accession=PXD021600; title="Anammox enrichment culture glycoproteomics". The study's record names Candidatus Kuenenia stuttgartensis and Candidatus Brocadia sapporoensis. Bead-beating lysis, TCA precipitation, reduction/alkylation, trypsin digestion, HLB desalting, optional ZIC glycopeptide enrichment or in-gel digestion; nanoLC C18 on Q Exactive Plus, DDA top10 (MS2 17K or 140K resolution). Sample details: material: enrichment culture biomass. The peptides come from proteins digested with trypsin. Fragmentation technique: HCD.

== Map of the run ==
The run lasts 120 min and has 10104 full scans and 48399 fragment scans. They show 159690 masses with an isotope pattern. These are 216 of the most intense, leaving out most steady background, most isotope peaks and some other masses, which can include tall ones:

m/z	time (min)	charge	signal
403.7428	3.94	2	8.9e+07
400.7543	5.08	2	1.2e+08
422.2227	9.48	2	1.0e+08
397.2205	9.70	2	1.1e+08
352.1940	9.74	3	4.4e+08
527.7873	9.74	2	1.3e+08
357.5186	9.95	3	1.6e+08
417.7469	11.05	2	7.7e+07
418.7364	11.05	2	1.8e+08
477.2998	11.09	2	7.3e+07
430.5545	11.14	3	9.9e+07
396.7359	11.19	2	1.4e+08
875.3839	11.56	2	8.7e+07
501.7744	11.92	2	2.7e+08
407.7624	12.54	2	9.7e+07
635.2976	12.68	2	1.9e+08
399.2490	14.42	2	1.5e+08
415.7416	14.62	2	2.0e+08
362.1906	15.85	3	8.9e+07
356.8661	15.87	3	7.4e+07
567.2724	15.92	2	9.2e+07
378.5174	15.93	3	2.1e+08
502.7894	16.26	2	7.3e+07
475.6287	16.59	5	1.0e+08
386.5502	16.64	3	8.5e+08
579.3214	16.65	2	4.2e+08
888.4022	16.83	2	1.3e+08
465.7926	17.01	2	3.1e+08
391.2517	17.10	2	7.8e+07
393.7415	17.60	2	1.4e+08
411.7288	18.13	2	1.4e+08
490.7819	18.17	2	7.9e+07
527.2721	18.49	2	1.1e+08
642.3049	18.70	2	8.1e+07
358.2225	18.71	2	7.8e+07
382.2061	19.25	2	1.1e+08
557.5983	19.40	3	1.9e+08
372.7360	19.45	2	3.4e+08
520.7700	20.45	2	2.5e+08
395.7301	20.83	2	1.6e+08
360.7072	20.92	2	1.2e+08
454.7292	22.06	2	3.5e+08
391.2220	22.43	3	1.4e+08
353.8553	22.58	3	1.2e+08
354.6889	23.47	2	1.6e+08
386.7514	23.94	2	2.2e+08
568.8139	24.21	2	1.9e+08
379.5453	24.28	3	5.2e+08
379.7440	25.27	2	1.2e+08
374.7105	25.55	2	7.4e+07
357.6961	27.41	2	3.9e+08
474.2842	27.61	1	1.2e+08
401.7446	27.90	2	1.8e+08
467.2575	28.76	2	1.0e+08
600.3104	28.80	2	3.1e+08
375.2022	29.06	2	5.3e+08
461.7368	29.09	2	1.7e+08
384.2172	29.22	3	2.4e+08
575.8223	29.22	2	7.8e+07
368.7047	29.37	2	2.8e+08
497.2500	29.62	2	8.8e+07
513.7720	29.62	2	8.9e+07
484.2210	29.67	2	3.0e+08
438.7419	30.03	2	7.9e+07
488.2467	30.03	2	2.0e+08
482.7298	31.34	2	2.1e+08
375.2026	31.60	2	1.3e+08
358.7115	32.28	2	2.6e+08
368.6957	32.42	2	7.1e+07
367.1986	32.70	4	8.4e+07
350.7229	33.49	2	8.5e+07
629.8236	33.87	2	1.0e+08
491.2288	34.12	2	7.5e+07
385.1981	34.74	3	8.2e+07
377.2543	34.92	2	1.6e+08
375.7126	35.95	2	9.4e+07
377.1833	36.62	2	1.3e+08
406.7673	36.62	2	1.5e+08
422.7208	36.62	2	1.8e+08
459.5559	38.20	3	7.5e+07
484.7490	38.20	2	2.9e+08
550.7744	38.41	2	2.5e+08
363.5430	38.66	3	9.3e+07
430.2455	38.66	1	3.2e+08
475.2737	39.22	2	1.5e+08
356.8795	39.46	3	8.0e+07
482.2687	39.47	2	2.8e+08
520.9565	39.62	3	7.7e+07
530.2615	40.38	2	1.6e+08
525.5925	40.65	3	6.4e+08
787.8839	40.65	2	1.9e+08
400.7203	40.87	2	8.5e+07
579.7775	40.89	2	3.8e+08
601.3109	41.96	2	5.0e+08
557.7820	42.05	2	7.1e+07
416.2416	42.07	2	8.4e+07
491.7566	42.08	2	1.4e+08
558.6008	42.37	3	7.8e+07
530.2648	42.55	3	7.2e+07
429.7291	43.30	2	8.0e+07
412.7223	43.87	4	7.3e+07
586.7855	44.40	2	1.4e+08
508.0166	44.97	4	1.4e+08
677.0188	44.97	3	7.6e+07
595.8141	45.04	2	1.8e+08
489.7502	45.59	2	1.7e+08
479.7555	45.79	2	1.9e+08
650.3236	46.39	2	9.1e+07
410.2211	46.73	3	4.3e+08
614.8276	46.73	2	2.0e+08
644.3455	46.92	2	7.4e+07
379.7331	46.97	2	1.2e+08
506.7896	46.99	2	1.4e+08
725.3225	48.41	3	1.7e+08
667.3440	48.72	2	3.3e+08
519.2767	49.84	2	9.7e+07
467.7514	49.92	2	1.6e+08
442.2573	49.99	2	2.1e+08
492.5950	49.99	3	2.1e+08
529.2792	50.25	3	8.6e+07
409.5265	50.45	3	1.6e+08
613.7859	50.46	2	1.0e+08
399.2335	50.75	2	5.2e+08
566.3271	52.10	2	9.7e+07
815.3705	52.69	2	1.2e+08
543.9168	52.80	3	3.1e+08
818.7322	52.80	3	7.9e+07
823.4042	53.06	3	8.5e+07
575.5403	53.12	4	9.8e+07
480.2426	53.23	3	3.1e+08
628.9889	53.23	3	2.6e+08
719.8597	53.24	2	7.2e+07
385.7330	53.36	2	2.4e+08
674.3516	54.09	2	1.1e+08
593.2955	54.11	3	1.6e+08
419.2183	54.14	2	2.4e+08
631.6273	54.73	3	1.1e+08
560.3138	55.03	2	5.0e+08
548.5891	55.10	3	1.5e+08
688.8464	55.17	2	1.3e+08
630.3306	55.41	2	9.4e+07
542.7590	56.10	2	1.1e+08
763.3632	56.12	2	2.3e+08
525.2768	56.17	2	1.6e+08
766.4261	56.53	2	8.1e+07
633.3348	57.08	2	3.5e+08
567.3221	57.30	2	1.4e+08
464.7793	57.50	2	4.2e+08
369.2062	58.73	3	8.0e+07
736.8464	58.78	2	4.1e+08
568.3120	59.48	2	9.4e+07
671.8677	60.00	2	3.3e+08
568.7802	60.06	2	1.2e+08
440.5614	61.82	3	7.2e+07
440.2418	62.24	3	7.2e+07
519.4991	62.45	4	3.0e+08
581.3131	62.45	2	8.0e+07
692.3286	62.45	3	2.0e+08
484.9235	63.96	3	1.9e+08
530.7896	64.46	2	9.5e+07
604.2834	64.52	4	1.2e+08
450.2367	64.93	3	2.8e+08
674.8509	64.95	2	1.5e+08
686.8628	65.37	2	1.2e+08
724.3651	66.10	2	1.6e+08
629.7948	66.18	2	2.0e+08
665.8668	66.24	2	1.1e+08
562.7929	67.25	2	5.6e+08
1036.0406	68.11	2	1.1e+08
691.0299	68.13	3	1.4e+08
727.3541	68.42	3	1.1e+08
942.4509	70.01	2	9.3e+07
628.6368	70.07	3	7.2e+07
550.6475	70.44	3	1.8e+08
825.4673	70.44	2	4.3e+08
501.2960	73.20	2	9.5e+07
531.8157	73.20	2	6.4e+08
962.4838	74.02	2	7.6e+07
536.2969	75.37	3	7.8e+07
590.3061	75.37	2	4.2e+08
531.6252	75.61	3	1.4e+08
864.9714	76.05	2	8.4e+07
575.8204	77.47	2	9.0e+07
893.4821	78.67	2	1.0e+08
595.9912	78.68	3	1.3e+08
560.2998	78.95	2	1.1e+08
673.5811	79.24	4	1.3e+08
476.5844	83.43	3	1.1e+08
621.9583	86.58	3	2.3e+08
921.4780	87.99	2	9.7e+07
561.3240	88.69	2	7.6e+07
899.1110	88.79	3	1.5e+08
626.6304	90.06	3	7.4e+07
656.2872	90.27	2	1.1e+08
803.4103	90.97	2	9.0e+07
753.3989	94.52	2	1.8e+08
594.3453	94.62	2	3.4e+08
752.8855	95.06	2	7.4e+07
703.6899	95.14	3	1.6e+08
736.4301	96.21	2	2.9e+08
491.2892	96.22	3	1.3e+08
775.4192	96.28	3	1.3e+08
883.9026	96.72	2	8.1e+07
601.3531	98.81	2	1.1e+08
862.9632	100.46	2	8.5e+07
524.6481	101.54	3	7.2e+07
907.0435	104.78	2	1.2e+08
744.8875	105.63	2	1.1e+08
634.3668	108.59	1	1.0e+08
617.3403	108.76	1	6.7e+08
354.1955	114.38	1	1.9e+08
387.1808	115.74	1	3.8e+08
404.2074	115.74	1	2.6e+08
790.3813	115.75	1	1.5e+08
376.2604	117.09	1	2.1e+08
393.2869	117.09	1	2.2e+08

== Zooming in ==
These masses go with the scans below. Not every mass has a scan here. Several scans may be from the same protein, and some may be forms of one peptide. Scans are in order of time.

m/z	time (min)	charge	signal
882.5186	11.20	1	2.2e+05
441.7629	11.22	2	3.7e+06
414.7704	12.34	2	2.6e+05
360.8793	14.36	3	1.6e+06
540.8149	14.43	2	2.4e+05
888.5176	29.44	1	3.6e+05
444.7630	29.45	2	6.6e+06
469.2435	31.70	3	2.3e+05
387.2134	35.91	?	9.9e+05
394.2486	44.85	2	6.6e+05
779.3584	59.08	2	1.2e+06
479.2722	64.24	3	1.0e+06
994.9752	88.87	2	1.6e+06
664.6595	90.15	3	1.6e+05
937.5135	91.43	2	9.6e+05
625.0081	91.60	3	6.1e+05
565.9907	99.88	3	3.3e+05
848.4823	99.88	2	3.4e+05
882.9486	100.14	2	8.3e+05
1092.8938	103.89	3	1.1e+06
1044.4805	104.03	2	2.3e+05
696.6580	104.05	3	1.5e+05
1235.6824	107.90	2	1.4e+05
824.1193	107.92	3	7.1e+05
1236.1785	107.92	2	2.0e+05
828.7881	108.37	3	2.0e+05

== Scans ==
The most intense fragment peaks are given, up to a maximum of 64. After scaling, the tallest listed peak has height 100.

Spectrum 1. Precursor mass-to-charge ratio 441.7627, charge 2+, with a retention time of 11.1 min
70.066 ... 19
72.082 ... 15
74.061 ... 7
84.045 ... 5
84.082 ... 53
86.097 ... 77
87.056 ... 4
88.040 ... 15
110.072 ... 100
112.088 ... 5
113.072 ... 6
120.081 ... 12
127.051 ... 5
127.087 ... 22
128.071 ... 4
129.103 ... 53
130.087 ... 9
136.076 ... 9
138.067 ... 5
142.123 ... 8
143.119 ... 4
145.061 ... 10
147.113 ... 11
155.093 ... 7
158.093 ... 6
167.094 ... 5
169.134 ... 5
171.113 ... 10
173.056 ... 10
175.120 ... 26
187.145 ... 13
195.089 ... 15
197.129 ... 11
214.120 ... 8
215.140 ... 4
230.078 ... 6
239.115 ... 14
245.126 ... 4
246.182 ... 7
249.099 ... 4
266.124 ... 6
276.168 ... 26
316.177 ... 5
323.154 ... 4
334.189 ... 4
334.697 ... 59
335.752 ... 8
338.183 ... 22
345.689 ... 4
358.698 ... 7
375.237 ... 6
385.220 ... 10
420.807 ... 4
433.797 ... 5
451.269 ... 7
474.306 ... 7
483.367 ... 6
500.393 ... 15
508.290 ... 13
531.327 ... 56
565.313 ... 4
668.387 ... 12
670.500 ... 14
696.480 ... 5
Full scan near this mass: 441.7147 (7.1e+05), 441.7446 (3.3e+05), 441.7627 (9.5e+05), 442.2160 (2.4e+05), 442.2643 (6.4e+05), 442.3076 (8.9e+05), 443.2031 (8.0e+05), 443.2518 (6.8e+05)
Possible sequences:
- ITHGVLSR (prob. 0.99)
From: Dihydroxy-acid dehydratase (IlvD, Q1Q7H4, Kuenenia stuttgartiensis)
Peak labels: [(175.12, "y1"), (375.24, "y3"), (474.31, "y4"), (531.33, "y5"), (668.39, "y6"), (334.70, "y6 2+"), (385.22, "y7 2+"), (215.14, "b2"), (508.29, "b5"), (158.09, "y1-NH3"), (245.13, "y2-NH3"), (197.13, "b2-H2O"), (334.19, "b3-H2O"), (187.15, "a2"), (167.09, "int HG-CO"), (195.09, "int HG"), (239.12, "int TH"), (72.08, "immonium V"), (74.06, "immonium T"), (86.10, "immonium L/I"), (110.07, "immonium H"), (112.09, "immonium R-NH3")]

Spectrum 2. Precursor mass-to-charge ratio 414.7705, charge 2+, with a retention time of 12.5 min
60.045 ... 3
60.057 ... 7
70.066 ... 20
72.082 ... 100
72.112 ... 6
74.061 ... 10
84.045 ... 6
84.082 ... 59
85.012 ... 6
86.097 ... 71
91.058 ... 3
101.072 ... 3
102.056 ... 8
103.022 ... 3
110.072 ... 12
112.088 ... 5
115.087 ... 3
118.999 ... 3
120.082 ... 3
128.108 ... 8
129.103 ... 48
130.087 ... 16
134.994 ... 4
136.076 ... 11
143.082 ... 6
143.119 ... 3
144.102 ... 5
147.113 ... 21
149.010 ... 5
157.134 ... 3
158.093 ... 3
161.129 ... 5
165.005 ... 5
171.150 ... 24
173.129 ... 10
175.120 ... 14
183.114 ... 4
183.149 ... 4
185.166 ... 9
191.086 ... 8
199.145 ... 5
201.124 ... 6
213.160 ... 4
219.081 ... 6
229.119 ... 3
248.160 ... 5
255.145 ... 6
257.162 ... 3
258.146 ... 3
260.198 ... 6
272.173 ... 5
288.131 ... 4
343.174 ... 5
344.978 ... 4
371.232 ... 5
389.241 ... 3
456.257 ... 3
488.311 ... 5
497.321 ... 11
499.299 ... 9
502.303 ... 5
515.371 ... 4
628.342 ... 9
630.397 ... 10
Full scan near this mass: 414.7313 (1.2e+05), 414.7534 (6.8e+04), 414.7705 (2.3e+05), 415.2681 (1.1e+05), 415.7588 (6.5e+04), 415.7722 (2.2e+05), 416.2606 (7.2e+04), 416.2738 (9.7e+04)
Possible sequences: unknown

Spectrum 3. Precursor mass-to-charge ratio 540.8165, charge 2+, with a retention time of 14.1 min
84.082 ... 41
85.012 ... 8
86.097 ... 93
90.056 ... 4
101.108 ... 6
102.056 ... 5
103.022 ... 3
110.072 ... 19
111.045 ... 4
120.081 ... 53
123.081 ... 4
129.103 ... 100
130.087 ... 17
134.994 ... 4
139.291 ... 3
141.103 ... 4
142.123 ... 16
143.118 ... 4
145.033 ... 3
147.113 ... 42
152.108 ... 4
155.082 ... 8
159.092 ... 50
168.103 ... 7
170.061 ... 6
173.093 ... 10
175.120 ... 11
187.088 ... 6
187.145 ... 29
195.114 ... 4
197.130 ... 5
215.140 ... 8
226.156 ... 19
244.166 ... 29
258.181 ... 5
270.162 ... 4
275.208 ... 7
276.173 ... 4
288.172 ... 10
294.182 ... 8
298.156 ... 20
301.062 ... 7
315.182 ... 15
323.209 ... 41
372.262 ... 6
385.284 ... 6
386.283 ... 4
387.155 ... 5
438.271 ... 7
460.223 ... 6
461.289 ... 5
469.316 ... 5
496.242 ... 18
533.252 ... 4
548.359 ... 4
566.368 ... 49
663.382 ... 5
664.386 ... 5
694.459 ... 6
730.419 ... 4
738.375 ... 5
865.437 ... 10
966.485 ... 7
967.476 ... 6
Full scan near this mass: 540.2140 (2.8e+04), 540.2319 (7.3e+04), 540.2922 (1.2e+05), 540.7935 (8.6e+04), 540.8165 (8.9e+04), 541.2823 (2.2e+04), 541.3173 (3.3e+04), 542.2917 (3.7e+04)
Possible sequences:
- EAWKPPKPK (prob. 0.95)
From: Dihydroxy-acid dehydratase (IlvD, Q1Q7H4, Kuenenia stuttgartiensis)
Peak labels: [(147.11, "y1"), (244.17, "y2"), (372.26, "y3"), (469.32, "y4"), (566.37, "y5"), (694.46, "y6"), (129.10, "y1-H2O"), (130.09, "y1-NH3"), (226.16, "y2-H2O"), (102.06, "a1"), (173.09, "a2"), (323.21, "int KPP"), (84.08, "immonium K-NH3"), (101.11, "immonium K"), (159.09, "immonium W")]

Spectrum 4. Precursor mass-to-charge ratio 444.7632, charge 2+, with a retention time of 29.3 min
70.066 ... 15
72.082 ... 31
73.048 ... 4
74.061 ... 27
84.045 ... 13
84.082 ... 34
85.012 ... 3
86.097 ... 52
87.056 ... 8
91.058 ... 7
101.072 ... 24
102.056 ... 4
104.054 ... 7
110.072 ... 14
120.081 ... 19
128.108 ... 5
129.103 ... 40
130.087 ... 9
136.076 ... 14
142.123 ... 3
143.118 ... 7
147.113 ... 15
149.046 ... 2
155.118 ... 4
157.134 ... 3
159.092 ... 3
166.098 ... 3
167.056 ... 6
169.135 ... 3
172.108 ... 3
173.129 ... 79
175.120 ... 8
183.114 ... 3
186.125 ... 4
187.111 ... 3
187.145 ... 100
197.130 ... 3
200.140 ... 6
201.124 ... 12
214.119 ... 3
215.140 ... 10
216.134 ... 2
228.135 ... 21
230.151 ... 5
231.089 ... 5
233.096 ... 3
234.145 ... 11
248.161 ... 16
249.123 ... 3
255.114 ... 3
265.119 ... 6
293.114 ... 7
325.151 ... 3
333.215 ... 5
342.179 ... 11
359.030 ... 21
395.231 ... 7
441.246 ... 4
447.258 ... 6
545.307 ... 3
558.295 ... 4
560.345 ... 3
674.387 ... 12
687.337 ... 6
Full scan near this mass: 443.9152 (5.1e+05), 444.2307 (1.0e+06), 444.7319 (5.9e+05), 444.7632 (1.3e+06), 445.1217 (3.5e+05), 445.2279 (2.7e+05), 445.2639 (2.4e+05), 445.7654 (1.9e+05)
Possible sequences:
- TLNLNVSK (prob. 0.99)
From: Dihydroxy-acid dehydratase (IlvD, Q1Q7H4, Kuenenia stuttgartiensis)
Peak labels: [(147.11, "y1"), (234.15, "y2"), (333.22, "y3"), (447.26, "y4"), (560.35, "y5"), (674.39, "y6"), (215.14, "b2"), (129.10, "y1-H2O"), (130.09, "y1-NH3"), (216.13, "y2-H2O"), (197.13, "b2-H2O"), (74.06, "a1"), (187.15, "a2"), (342.18, "int NLN"), (441.25, "int NLNV"), (72.08, "immonium V"), (84.08, "immonium K-NH3"), (86.10, "immonium L/I"), (87.06, "immonium N")]

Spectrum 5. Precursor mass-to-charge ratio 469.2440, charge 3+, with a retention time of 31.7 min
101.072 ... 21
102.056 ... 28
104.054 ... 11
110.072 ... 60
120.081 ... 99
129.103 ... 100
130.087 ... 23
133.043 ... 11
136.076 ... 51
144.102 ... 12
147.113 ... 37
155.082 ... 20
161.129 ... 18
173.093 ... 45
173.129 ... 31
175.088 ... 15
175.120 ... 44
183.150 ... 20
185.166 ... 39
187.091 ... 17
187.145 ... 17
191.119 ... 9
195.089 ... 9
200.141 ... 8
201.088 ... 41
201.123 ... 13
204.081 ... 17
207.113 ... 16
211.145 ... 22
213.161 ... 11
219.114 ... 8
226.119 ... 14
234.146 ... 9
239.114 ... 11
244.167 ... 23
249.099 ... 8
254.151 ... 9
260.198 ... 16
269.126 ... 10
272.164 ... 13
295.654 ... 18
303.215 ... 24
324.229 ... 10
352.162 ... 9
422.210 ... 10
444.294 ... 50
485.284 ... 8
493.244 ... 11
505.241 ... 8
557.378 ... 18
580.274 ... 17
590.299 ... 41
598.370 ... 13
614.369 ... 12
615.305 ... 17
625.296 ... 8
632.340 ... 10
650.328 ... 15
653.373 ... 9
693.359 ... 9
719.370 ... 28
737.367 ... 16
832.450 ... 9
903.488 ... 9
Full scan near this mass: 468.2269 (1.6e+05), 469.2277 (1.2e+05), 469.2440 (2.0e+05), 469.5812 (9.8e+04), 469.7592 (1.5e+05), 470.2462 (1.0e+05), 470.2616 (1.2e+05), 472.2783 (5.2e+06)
Possible sequences:
- C[+57.0215]AASLAISAEKER (prob. 0.90)
From: Dihydroxy-acid dehydratase (IlvD, Q1Q7H4, Kuenenia stuttgartiensis)
Peak labels: [(175.12, "y1"), (632.34, "y5"), (719.37, "y6"), (832.45, "y7"), (903.49, "y8"), (615.31, "y5-NH3"), (133.04, "a1"), (204.08, "a2"), (102.06, "immonium E")]

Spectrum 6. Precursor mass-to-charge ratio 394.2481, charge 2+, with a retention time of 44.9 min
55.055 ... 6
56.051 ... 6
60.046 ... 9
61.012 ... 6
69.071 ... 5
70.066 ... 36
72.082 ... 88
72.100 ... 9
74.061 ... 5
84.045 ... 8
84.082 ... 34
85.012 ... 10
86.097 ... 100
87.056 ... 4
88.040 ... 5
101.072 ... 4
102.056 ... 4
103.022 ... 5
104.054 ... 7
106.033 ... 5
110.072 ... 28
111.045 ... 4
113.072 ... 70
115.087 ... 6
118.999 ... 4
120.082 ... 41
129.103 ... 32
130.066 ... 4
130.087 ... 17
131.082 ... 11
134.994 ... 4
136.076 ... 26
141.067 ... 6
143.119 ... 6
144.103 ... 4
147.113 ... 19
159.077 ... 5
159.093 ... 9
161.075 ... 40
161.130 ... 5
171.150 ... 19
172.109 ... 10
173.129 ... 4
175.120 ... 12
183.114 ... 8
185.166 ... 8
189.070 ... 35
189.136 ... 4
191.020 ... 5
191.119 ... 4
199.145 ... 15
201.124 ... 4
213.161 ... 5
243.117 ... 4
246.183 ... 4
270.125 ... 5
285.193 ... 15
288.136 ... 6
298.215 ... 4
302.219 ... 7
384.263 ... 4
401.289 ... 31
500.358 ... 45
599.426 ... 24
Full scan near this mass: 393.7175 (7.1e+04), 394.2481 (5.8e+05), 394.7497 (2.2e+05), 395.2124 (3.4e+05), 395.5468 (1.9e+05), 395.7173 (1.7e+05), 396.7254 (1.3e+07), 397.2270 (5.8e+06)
Possible sequences:
- GMVVVIR[+14.0157] (prob. 0.90)
From: Dihydroxy-acid dehydratase (IlvD, Q1Q7H4, Kuenenia stuttgartiensis)
Peak labels: [(189.14, "y1"), (302.22, "y2"), (401.29, "y3"), (500.36, "y4"), (599.43, "y5"), (189.07, "b2"), (288.14, "b3"), (172.11, "y1-NH3"), (285.19, "y2-NH3"), (384.26, "y3-NH3"), (270.13, "b3-H2O"), (161.08, "a2"), (171.15, "int VV-CO"), (185.17, "int VI-CO"), (199.15, "int VV"), (213.16, "int VI"), (298.22, "int VVV"), (72.08, "immonium V"), (86.10, "immonium L/I"), (104.05, "immonium M")]

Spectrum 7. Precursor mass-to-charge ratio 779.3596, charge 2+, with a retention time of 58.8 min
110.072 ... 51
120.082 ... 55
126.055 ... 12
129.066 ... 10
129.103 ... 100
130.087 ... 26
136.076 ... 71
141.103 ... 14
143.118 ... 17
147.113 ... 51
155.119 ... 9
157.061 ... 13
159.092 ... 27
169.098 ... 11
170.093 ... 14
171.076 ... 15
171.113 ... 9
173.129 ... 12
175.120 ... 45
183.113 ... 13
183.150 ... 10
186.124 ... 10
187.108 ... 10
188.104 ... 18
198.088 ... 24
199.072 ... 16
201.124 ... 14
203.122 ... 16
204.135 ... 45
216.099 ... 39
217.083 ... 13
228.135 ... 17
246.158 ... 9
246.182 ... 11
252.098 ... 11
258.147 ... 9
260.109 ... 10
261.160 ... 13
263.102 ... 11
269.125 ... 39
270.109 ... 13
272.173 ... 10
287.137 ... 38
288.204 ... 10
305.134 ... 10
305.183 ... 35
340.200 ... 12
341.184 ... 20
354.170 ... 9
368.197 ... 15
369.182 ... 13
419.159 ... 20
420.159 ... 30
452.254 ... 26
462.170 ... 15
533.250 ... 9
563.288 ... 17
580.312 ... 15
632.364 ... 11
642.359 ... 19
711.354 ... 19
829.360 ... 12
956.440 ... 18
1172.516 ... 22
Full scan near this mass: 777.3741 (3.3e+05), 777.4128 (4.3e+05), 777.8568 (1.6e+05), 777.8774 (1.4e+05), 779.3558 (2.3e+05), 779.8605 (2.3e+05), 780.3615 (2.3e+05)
Possible sequences:
- QSAVSENMMQFTGK (prob. 0.99)
From: Dihydroxy-acid dehydratase (IlvD, Q1Q7H4, Kuenenia stuttgartiensis)
Peak labels: [(147.11, "y1"), (204.14, "y2"), (305.18, "y3"), (452.25, "y4"), (580.31, "y5"), (711.35, "y6"), (956.44, "y8"), (1172.52, "y10"), (216.10, "b2"), (287.14, "b3"), (129.10, "y1-H2O"), (130.09, "y1-NH3"), (186.12, "y2-H2O"), (187.11, "y2-NH3"), (563.29, "y5-NH3"), (198.09, "b2-H2O"), (199.07, "b2-NH3"), (269.13, "b3-H2O"), (270.11, "b3-NH3"), (368.20, "b4-H2O"), (369.18, "b4-NH3"), (829.36, "b8-H2O"), (188.10, "a2"), (143.12, "int AV-CO"), (171.11, "int AV"), (217.08, "int SE"), (258.15, "int SAV"), (260.11, "int MQ"), (462.17, "int SENM"), (120.08, "immonium F")]

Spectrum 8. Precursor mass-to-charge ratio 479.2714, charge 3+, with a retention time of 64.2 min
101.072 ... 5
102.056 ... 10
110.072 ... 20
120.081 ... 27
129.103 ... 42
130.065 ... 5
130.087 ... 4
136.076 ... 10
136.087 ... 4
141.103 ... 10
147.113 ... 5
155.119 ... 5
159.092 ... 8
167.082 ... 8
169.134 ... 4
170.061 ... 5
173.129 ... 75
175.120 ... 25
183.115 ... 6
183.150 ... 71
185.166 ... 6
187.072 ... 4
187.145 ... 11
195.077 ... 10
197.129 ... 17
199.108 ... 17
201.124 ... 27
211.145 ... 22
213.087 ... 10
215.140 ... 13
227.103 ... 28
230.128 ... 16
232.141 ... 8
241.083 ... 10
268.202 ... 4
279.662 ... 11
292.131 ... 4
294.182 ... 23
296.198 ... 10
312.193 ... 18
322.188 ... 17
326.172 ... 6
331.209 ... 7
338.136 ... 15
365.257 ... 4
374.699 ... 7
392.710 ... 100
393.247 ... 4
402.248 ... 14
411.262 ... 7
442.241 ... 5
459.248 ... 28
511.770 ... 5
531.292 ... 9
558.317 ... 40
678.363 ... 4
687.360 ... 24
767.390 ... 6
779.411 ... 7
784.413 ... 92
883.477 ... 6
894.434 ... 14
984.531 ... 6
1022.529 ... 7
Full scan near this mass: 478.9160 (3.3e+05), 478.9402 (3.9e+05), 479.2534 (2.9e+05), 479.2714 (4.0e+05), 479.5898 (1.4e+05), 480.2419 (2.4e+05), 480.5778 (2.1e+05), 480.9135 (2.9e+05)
Possible sequences:
- LSLVKDTFEAVGR with an M+1 precursor (prob. 0.99)
From: Dihydroxy-acid dehydratase (IlvD, Q1Q7H4, Kuenenia stuttgartiensis)
Peak labels: [(175.12, "y1"), (232.14, "y2"), (331.21, "y3"), (402.25, "y4"), (531.29, "y5"), (678.36, "y6"), (779.41, "y7"), (894.43, "y8"), (1022.53, "y9"), (511.77, "y9 2+"), (201.12, "b2"), (183.12, "b2-H2O"), (296.20, "b3-H2O"), (173.13, "a2"), (102.06, "immonium E"), (120.08, "immonium F")]

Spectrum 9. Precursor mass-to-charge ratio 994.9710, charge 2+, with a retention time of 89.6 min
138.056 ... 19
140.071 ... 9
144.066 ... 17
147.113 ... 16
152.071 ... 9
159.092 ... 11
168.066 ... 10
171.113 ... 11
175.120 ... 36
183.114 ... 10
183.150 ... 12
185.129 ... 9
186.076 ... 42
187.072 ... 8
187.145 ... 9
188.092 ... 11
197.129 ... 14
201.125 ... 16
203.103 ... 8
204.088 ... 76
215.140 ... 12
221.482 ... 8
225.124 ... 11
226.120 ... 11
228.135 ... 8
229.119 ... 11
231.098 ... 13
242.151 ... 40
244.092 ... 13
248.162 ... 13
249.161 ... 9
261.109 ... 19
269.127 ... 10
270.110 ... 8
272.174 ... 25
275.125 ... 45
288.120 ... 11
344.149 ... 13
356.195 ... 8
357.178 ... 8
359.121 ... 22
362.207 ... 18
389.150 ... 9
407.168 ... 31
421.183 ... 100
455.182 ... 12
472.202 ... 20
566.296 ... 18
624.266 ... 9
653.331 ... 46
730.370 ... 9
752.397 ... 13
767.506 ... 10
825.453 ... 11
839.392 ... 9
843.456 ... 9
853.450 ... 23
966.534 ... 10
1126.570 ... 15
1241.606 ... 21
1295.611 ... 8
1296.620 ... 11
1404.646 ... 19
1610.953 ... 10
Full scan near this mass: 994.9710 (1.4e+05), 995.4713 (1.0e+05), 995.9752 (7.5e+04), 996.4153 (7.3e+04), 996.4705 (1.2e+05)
Possible sequences:
- LQDDLYDC[+57.0215]ITVSGFNTK (prob. 0.99)
From: Dihydroxy-acid dehydratase (IlvD, Q1Q7H4, Kuenenia stuttgartiensis)
Peak labels: [(147.11, "y1"), (248.16, "y2"), (362.21, "y3"), (566.30, "y5"), (653.33, "y6"), (752.40, "y7"), (853.45, "y8"), (966.53, "y9"), (1126.57, "y10"), (1241.61, "y11"), (1404.65, "y12"), (242.15, "b2"), (357.18, "b3"), (472.20, "b4"), (225.12, "b2-NH3"), (455.18, "b4-NH3"), (344.15, "int DDL"), (359.12, "int QDD"), (389.15, "int DC[+57.0215]I")]

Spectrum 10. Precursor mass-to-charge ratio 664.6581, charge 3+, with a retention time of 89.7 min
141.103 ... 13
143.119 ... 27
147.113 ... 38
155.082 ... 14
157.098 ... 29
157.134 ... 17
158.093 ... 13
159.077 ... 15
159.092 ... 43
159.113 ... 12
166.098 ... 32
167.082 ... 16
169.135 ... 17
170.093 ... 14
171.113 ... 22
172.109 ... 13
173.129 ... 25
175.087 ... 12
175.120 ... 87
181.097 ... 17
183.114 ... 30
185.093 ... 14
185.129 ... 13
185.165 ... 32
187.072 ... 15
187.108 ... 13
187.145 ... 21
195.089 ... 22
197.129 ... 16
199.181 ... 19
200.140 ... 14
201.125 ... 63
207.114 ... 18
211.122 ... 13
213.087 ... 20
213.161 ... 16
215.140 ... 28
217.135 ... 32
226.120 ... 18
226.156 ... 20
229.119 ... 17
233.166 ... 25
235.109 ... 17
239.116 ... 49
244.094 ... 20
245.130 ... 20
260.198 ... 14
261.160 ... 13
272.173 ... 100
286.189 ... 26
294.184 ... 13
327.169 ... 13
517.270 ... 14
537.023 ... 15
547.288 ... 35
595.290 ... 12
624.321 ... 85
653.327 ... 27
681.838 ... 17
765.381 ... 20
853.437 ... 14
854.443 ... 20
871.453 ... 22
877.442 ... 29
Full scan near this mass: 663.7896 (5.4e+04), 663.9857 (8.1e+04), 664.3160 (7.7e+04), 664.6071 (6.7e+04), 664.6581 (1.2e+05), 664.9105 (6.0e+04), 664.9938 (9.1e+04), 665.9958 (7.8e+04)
Possible sequences: none found

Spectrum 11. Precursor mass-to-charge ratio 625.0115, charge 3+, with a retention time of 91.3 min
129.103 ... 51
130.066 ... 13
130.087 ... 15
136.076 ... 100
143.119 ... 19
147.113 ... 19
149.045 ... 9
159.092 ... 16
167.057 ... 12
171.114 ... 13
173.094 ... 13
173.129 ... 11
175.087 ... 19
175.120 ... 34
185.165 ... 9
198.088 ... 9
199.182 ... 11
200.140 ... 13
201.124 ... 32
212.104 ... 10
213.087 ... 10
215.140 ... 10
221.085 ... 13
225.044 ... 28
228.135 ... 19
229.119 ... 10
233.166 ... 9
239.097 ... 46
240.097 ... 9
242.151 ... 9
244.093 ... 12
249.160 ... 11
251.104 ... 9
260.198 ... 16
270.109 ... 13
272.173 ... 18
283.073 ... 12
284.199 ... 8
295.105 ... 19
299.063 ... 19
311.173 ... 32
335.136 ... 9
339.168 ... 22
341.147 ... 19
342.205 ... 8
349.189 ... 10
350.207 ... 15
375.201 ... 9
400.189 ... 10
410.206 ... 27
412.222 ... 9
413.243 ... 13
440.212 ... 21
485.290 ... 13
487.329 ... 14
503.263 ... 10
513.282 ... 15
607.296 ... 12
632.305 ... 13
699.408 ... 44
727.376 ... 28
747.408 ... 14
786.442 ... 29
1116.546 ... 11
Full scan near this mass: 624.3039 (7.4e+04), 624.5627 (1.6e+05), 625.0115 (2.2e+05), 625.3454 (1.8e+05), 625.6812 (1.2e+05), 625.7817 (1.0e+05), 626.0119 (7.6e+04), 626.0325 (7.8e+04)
Possible sequences:
- EGGIAVLYGNLSPDGAVIK (prob. 0.90)
From: Dihydroxy-acid dehydratase (IlvD, Q1Q7H4, Kuenenia stuttgartiensis)
Peak labels: [(147.11, "y1"), (260.20, "y2"), (487.33, "y5"), (699.41, "y7"), (350.21, "y7 2+"), (786.44, "y8"), (244.09, "b3"), (129.10, "y1-H2O"), (130.09, "y1-NH3"), (339.17, "b4-H2O"), (410.21, "b5-H2O"), (228.14, "int GGI"), (242.15, "int GIA"), (270.11, "int PDG"), (284.20, "int IAV"), (335.14, "int YGN"), (341.15, "int PDGA"), (412.22, "int NLSP"), (136.08, "immonium Y")]

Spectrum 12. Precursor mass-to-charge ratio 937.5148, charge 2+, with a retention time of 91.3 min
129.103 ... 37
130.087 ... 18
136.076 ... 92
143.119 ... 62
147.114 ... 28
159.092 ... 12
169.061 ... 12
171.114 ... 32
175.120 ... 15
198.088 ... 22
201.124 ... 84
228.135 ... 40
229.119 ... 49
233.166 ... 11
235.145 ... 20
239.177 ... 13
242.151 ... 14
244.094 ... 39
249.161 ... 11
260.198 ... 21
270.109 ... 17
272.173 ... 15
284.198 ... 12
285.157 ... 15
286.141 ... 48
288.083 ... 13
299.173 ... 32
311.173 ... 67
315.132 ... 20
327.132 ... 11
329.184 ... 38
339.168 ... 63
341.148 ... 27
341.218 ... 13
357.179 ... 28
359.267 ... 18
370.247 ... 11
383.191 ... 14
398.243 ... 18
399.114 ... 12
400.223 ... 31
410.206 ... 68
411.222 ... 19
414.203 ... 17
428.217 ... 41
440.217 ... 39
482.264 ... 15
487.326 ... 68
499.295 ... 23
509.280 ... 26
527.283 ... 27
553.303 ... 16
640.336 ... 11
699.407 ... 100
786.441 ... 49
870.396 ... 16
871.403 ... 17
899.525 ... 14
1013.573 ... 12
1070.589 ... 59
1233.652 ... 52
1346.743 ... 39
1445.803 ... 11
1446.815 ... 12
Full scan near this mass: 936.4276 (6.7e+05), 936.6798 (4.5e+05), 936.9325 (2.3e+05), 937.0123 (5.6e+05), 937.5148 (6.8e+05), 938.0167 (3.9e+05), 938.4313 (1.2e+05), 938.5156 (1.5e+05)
Possible sequences:
- EGGIAVLYGNLSPDGAVIK with an M+1 precursor (prob. 0.99)
From: Dihydroxy-acid dehydratase (IlvD, Q1Q7H4, Kuenenia stuttgartiensis)
Peak labels: [(147.11, "y1"), (260.20, "y2"), (359.27, "y3"), (487.33, "y5"), (699.41, "y7"), (786.44, "y8"), (899.53, "y9"), (1013.57, "y10"), (1070.59, "y11"), (1233.65, "y12"), (1346.74, "y13"), (1445.80, "y14"), (244.09, "b3"), (357.18, "b4"), (428.22, "b5"), (527.28, "b6"), (129.10, "y1-H2O"), (130.09, "y1-NH3"), (169.06, "b2-H2O"), (339.17, "b4-H2O"), (410.21, "b5-H2O"), (509.28, "b6-H2O"), (329.18, "a4"), (400.22, "a5"), (143.12, "int GI-CO"), (171.11, "int GI"), (201.12, "int LS"), (228.14, "int NL"), (242.15, "int GIA"), (270.11, "int PDG"), (284.20, "int IAV"), (285.16, "int GNL"), (299.17, "int GGIA"), (341.15, "int PDGA"), (341.22, "int GIAV"), (440.22, "int PDGAV"), (553.30, "int PDGAVI"), (136.08, "immonium Y"), (1446.82, "y14 M+1")]

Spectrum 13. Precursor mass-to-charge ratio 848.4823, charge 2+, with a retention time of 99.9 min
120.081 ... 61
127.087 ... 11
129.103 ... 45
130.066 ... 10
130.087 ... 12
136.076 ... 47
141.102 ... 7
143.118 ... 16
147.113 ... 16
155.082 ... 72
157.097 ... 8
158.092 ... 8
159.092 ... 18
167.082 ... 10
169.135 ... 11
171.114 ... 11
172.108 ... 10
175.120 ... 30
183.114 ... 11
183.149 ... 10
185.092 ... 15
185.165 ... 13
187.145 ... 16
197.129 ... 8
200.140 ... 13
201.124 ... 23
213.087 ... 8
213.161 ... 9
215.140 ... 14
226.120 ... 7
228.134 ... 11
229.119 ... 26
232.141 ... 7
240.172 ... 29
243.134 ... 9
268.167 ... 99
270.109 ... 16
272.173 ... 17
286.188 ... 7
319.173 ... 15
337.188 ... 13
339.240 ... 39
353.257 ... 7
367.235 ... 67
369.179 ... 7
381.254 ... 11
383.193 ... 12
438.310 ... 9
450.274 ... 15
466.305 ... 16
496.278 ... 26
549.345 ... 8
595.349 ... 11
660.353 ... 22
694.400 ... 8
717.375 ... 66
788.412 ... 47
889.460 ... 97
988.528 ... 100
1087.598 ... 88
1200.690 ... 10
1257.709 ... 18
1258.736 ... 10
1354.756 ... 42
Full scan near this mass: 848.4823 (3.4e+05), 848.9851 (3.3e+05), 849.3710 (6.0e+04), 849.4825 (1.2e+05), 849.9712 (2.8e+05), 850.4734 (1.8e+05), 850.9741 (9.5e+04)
Possible sequences:
- LDIPGIVVTAGPMISGR (prob. 0.99)
From: Dihydroxy-acid dehydratase (IlvD, Q1Q7H4, Kuenenia stuttgartiensis)
Peak labels: [(175.12, "y1"), (232.14, "y2"), (319.17, "y3"), (660.35, "y6"), (717.38, "y7"), (788.41, "y8"), (889.46, "y9"), (988.53, "y10"), (1087.60, "y11"), (1200.69, "y12"), (1257.71, "y13"), (1354.76, "y14"), (229.12, "b2"), (496.28, "b5"), (158.09, "y1-NH3"), (201.12, "a2"), (127.09, "int PG-CO"), (143.12, "int GI-CO"), (155.08, "int PG"), (171.11, "int GI"), (185.17, "int IV-CO"), (213.16, "int IV"), (226.12, "int AGP"), (268.17, "int IPG"), (367.24, "int PGIV"), (381.25, "int IPGI"), (383.19, "int DIPG"), (466.31, "int PGIVV")]

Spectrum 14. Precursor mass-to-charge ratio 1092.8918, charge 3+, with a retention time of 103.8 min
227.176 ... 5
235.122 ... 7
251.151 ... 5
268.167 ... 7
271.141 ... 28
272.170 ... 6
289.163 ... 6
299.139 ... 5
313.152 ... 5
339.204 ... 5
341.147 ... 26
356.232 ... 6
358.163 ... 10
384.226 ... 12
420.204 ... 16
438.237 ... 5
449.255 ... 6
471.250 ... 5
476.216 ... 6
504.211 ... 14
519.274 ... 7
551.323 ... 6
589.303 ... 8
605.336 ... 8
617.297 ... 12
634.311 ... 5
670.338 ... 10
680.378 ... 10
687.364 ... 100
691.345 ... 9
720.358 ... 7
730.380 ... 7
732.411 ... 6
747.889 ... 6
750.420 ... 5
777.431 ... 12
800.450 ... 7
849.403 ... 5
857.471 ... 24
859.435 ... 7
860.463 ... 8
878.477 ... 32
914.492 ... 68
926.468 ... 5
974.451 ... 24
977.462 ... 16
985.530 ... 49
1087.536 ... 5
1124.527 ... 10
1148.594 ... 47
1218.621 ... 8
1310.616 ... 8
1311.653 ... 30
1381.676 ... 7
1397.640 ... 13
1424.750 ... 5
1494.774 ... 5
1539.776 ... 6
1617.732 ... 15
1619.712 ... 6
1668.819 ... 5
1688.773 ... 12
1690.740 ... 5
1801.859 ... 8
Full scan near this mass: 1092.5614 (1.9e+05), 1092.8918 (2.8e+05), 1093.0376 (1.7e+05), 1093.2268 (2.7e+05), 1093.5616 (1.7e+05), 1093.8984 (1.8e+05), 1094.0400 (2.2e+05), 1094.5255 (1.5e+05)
Possible sequences:
- TPHITSLQPGGEYLLEDLYYAGGIPAVMNR with an M+1 precursor (prob. 0.99)
From: Dihydroxy-acid dehydratase (IlvD, Q1Q7H4, Kuenenia stuttgartiensis)
Peak labels: [(289.16, "y2"), (420.20, "y3"), (519.27, "y4"), (687.36, "y6"), (800.45, "y7"), (857.47, "y8"), (914.49, "y9"), (985.53, "y10"), (1148.59, "y11"), (1311.65, "y12"), (1424.75, "y13"), (1539.78, "y14"), (1668.82, "y15"), (449.26, "b4"), (750.42, "b7"), (878.48, "b8"), (1218.62, "b12"), (1381.68, "b13"), (691.35, "b13 2+"), (1494.77, "b14"), (747.89, "b14 2+"), (926.47, "b17 2+"), (670.34, "y6-NH3"), (732.41, "b7-H2O"), (860.46, "b8-H2O"), (227.18, "int LL"), (235.12, "int PH"), (251.15, "int HI"), (268.17, "int GIP"), (339.20, "int LQP"), (341.15, "int PGGE"), (358.16, "int LED"), (471.25, "int LLED"), (504.21, "int PGGEY"), (617.30, "int PGGEYL")]

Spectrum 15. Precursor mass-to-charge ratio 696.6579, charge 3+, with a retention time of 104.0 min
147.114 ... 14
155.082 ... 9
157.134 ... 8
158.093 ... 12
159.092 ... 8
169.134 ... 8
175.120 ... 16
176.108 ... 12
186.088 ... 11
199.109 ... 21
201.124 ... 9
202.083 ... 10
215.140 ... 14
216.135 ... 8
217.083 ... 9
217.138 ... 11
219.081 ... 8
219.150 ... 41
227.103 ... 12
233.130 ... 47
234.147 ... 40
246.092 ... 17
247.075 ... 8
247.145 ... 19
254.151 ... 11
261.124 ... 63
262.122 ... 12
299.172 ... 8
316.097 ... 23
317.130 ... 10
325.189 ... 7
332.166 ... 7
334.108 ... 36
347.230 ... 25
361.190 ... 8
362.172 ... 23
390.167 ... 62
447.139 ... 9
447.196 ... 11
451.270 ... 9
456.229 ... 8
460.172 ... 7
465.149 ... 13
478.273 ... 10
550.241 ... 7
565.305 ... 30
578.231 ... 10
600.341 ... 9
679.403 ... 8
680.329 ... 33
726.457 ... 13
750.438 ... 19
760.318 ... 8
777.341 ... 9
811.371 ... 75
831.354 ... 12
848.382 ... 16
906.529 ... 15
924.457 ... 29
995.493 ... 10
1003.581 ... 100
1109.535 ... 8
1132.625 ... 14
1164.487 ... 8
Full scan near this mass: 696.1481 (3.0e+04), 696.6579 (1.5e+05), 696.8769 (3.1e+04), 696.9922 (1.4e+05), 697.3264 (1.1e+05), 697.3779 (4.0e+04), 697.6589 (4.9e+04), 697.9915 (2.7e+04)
Possible sequences:
- VFNSEEAAMNAIMDSMISK (prob. 0.99)
From: Dihydroxy-acid dehydratase (IlvD, Q1Q7H4, Kuenenia stuttgartiensis)
Peak labels: [(147.11, "y1"), (234.15, "y2"), (347.23, "y3"), (478.27, "y4"), (565.31, "y5"), (680.33, "y6"), (811.37, "y7"), (924.46, "y8"), (995.49, "y9"), (1109.54, "y10"), (247.15, "b2"), (361.19, "b3"), (777.34, "b7"), (848.38, "b8"), (216.14, "y2-H2O"), (760.32, "b7-NH3"), (831.35, "b8-NH3"), (219.15, "a2"), (299.17, "int NAI"), (316.10, "int MDS-H2O"), (317.13, "int AMN"), (332.17, "int SMI"), (334.11, "int MDS"), (447.20, "int IMDS"), (460.17, "int NSEE"), (465.15, "int MDSM")]

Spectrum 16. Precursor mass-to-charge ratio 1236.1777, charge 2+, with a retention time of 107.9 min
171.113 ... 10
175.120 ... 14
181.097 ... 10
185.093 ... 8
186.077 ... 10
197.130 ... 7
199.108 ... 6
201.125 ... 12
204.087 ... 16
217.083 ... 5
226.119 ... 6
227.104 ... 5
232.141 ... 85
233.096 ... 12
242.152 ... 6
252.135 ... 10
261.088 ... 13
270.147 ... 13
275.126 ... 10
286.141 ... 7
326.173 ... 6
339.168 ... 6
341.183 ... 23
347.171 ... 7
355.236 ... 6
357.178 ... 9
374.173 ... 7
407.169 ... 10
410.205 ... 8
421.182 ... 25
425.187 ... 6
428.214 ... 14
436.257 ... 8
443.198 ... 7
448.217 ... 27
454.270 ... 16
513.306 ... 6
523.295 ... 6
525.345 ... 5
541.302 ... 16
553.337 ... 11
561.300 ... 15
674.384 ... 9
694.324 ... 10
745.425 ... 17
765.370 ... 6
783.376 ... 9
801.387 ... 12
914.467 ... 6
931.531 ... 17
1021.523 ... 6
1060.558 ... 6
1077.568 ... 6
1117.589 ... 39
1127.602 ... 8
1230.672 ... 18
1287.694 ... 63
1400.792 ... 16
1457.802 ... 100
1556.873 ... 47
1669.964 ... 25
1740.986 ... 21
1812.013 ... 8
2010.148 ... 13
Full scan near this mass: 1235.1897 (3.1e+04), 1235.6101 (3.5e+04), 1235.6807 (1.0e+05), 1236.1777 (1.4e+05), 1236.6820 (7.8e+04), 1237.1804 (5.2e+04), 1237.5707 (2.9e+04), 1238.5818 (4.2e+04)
Possible sequences:
- EMLSPTAALVGLGLGESVALITDGR with an M+1 precursor (prob. 0.99)
From: Dihydroxy-acid dehydratase (IlvD, Q1Q7H4, Kuenenia stuttgartiensis)
Peak labels: [(175.12, "y1"), (232.14, "y2"), (347.17, "y3"), (448.22, "y4"), (561.30, "y5"), (674.38, "y6"), (745.43, "y7"), (931.53, "y9"), (1060.56, "y10"), (1117.59, "y11"), (1230.67, "y12"), (1287.69, "y13"), (1400.79, "y14"), (1457.80, "y15"), (1556.87, "y16"), (1669.96, "y17"), (1740.99, "y18"), (1812.01, "y19"), (2010.15, "y21"), (261.09, "b2"), (374.17, "b3"), (801.39, "b8"), (914.47, "b9"), (443.20, "b4-H2O"), (783.38, "b8-H2O"), (233.10, "a2"), (171.11, "int GL"), (181.10, "int PT-H2O"), (185.09, "int SP"), (199.11, "int PT"), (201.13, "int LS"), (217.08, "int ES"), (252.14, "int PTA-H2O"), (270.15, "int PTA"), (286.14, "int SPT"), (341.18, "int PTAA"), (355.24, "int AALV"), (357.18, "int SPTA"), (454.27, "int PTAAL"), (553.34, "int PTAALV")]

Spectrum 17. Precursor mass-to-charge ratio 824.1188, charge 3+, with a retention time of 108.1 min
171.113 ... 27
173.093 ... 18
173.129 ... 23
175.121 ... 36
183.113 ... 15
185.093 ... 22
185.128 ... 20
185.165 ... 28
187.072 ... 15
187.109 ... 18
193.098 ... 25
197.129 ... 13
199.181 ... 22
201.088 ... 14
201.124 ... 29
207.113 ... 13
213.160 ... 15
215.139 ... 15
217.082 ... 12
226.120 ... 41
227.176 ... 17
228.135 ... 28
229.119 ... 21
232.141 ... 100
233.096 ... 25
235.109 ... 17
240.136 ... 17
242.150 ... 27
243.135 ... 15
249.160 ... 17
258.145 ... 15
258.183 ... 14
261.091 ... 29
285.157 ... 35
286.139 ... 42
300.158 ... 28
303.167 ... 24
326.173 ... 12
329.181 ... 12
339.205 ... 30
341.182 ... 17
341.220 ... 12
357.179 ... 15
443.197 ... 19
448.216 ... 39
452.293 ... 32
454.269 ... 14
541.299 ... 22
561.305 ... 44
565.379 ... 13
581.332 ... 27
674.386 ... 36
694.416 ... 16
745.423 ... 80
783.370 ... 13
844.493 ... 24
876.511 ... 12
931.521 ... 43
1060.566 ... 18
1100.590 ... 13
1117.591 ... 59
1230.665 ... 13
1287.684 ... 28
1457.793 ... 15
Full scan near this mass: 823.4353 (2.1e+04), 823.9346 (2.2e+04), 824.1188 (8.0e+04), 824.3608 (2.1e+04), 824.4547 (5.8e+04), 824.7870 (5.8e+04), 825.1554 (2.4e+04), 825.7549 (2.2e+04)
Possible sequences:
- EMLSPTAALVGLGLGESVALITDGR (prob. 0.99)
From: Dihydroxy-acid dehydratase (IlvD, Q1Q7H4, Kuenenia stuttgartiensis)
Peak labels: [(175.12, "y1"), (232.14, "y2"), (448.22, "y4"), (561.31, "y5"), (674.39, "y6"), (745.42, "y7"), (844.49, "y8"), (931.52, "y9"), (1060.57, "y10"), (1117.59, "y11"), (1230.67, "y12"), (1287.68, "y13"), (1457.79, "y15"), (261.09, "b2"), (329.18, "y6-NH3 2+"), (443.20, "b4-H2O"), (783.37, "b8-H2O"), (233.10, "a2"), (171.11, "int GL"), (173.09, "int TA"), (173.13, "int LS-CO"), (183.11, "int LS-H2O"), (185.09, "int SP"), (185.13, "int AL"), (185.17, "int LV-CO"), (187.07, "int GE"), (187.11, "int SV"), (197.13, "int IT-H2O"), (199.18, "int LI-CO"), (201.12, "int LS"), (213.16, "int LV"), (215.14, "int IT"), (217.08, "int ES"), (227.18, "int LI"), (228.14, "int GLG"), (240.14, "int SVA-H2O"), (258.15, "int SVA"), (286.14, "int SPT"), (300.16, "int LGE"), (341.18, "int PTAA"), (341.22, "int ALVG"), (357.18, "int SPTA"), (454.27, "int PTAAL")]

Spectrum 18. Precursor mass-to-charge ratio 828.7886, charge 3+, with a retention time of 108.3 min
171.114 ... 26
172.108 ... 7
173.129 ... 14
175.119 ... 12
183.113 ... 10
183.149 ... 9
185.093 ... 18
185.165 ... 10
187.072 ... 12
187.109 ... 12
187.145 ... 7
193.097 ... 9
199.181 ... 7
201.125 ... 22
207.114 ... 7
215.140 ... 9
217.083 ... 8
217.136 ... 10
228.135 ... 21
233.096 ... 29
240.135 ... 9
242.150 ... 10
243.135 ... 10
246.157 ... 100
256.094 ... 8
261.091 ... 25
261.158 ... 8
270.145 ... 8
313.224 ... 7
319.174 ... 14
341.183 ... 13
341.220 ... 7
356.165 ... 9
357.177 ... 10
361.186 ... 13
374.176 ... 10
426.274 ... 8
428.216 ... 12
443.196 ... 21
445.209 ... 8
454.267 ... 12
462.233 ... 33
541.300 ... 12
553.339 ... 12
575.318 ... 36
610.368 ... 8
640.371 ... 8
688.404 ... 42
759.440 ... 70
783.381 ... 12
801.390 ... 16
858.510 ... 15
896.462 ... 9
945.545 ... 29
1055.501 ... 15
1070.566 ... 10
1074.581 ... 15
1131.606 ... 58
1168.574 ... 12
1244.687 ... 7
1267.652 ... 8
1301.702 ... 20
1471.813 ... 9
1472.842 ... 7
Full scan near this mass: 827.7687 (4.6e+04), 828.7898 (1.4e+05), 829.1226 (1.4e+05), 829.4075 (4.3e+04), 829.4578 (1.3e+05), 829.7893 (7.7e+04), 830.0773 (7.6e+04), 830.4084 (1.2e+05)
Compared with scan 17, the neutral mass is about 14.01 Da heavier. Recurring here: that scan's b2. Shifted by that mass: that scan's y2 to 246.16, y4 to 462.23, y5 to 575.32, y6 to 688.40, y7 to 759.44.
Possible sequences:
- EMLSPTAALVGLGLGESVALITDGR[+14.0157] (prob. 0.75)
- EMLSPTAALVGLGLGESVALITD[+14.0157]GR (prob. 0.10)
Too few site-determining ions to place the modification firmly.
From: Dihydroxy-acid dehydratase (IlvD, Q1Q7H4, Kuenenia stuttgartiensis), if the peptide is right
Peak labels under the best match: [(246.16, "y2"), (361.19, "y3"), (462.23, "y4"), (575.32, "y5"), (688.40, "y6"), (759.44, "y7"), (858.51, "y8"), (945.55, "y9"), (1074.58, "y10"), (1131.61, "y11"), (1244.69, "y12"), (1301.70, "y13"), (1471.81, "y15"), (261.09, "b2"), (374.18, "b3"), (801.39, "b8"), (1070.57, "b11"), (172.11, "y1-NH3"), (445.21, "y4-NH3"), (356.17, "b3-H2O"), (443.20, "b4-H2O"), (783.38, "b8-H2O"), (896.46, "b9-H2O"), (233.10, "a2"), (171.11, "int GL"), (173.13, "int LS-CO"), (183.11, "int LS-H2O"), (185.09, "int SP"), (187.07, "int GE"), (187.11, "int SV"), (187.15, "int IT-CO"), (201.13, "int LS"), (215.14, "int IT"), (217.08, "int ES"), (228.14, "int GLG"), (270.15, "int PTA"), (341.18, "int PTAA"), (341.22, "int ALVG"), (357.18, "int SPTA"), (454.27, "int PTAAL"), (553.34, "int PTAALV")]

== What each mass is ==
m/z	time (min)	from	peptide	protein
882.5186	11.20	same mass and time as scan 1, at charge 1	ITHGVLSR	IlvD
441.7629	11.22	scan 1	ITHGVLSR	IlvD
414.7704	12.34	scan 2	unlabelled	-
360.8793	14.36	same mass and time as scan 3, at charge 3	EAWKPPKPK	IlvD
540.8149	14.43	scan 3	EAWKPPKPK	IlvD
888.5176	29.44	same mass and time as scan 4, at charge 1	TLNLNVSK	IlvD
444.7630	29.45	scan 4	TLNLNVSK	IlvD
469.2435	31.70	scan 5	C[+57.0215]AASLAISAEKER	IlvD
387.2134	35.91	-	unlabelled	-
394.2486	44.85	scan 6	GMVVVIR[+14.0157]	IlvD
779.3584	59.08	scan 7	QSAVSENMMQFTGK	IlvD
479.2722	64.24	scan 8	LSLVKDTFEAVGR with an M+1 precursor	IlvD
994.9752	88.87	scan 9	LQDDLYDC[+57.0215]ITVSGFNTK	IlvD
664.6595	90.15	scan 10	unlabelled	-
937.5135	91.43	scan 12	EGGIAVLYGNLSPDGAVIK with an M+1 precursor	IlvD
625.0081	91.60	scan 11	EGGIAVLYGNLSPDGAVIK	IlvD
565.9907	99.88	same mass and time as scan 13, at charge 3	LDIPGIVVTAGPMISGR	IlvD
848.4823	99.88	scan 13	LDIPGIVVTAGPMISGR	IlvD
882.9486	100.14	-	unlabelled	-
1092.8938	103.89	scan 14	TPHITSLQPGGEYLLEDLYYAGGIPAVMNR with an M+1 precursor	IlvD
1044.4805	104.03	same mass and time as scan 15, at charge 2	VFNSEEAAMNAIMDSMISK	IlvD
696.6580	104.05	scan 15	VFNSEEAAMNAIMDSMISK	IlvD
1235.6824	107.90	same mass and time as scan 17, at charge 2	EMLSPTAALVGLGLGESVALITDGR	IlvD
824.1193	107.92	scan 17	EMLSPTAALVGLGLGESVALITDGR	IlvD
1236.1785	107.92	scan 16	EMLSPTAALVGLGLGESVALITDGR with an M+1 precursor	IlvD
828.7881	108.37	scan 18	EMLSPTAALVGLGLGESVALITDGR[+14.0157] (uncertain)	IlvD, if the peptide is right

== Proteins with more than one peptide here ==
- Scans 1, 3, 4, 5, 6, 7, 8, 9, 11, 12, 13, 14, 15, 16 and 17: 13 peptides of Dihydroxy-acid dehydratase (IlvD, Q1Q7H4, Kuenenia stuttgartiensis). These scans cover residues 135-151, 157-169, 217-229, 300-346, 370-402, 405-430, 442-466, 506-513 and 521-537 of its 554 residues. Scan 18 may belong here too.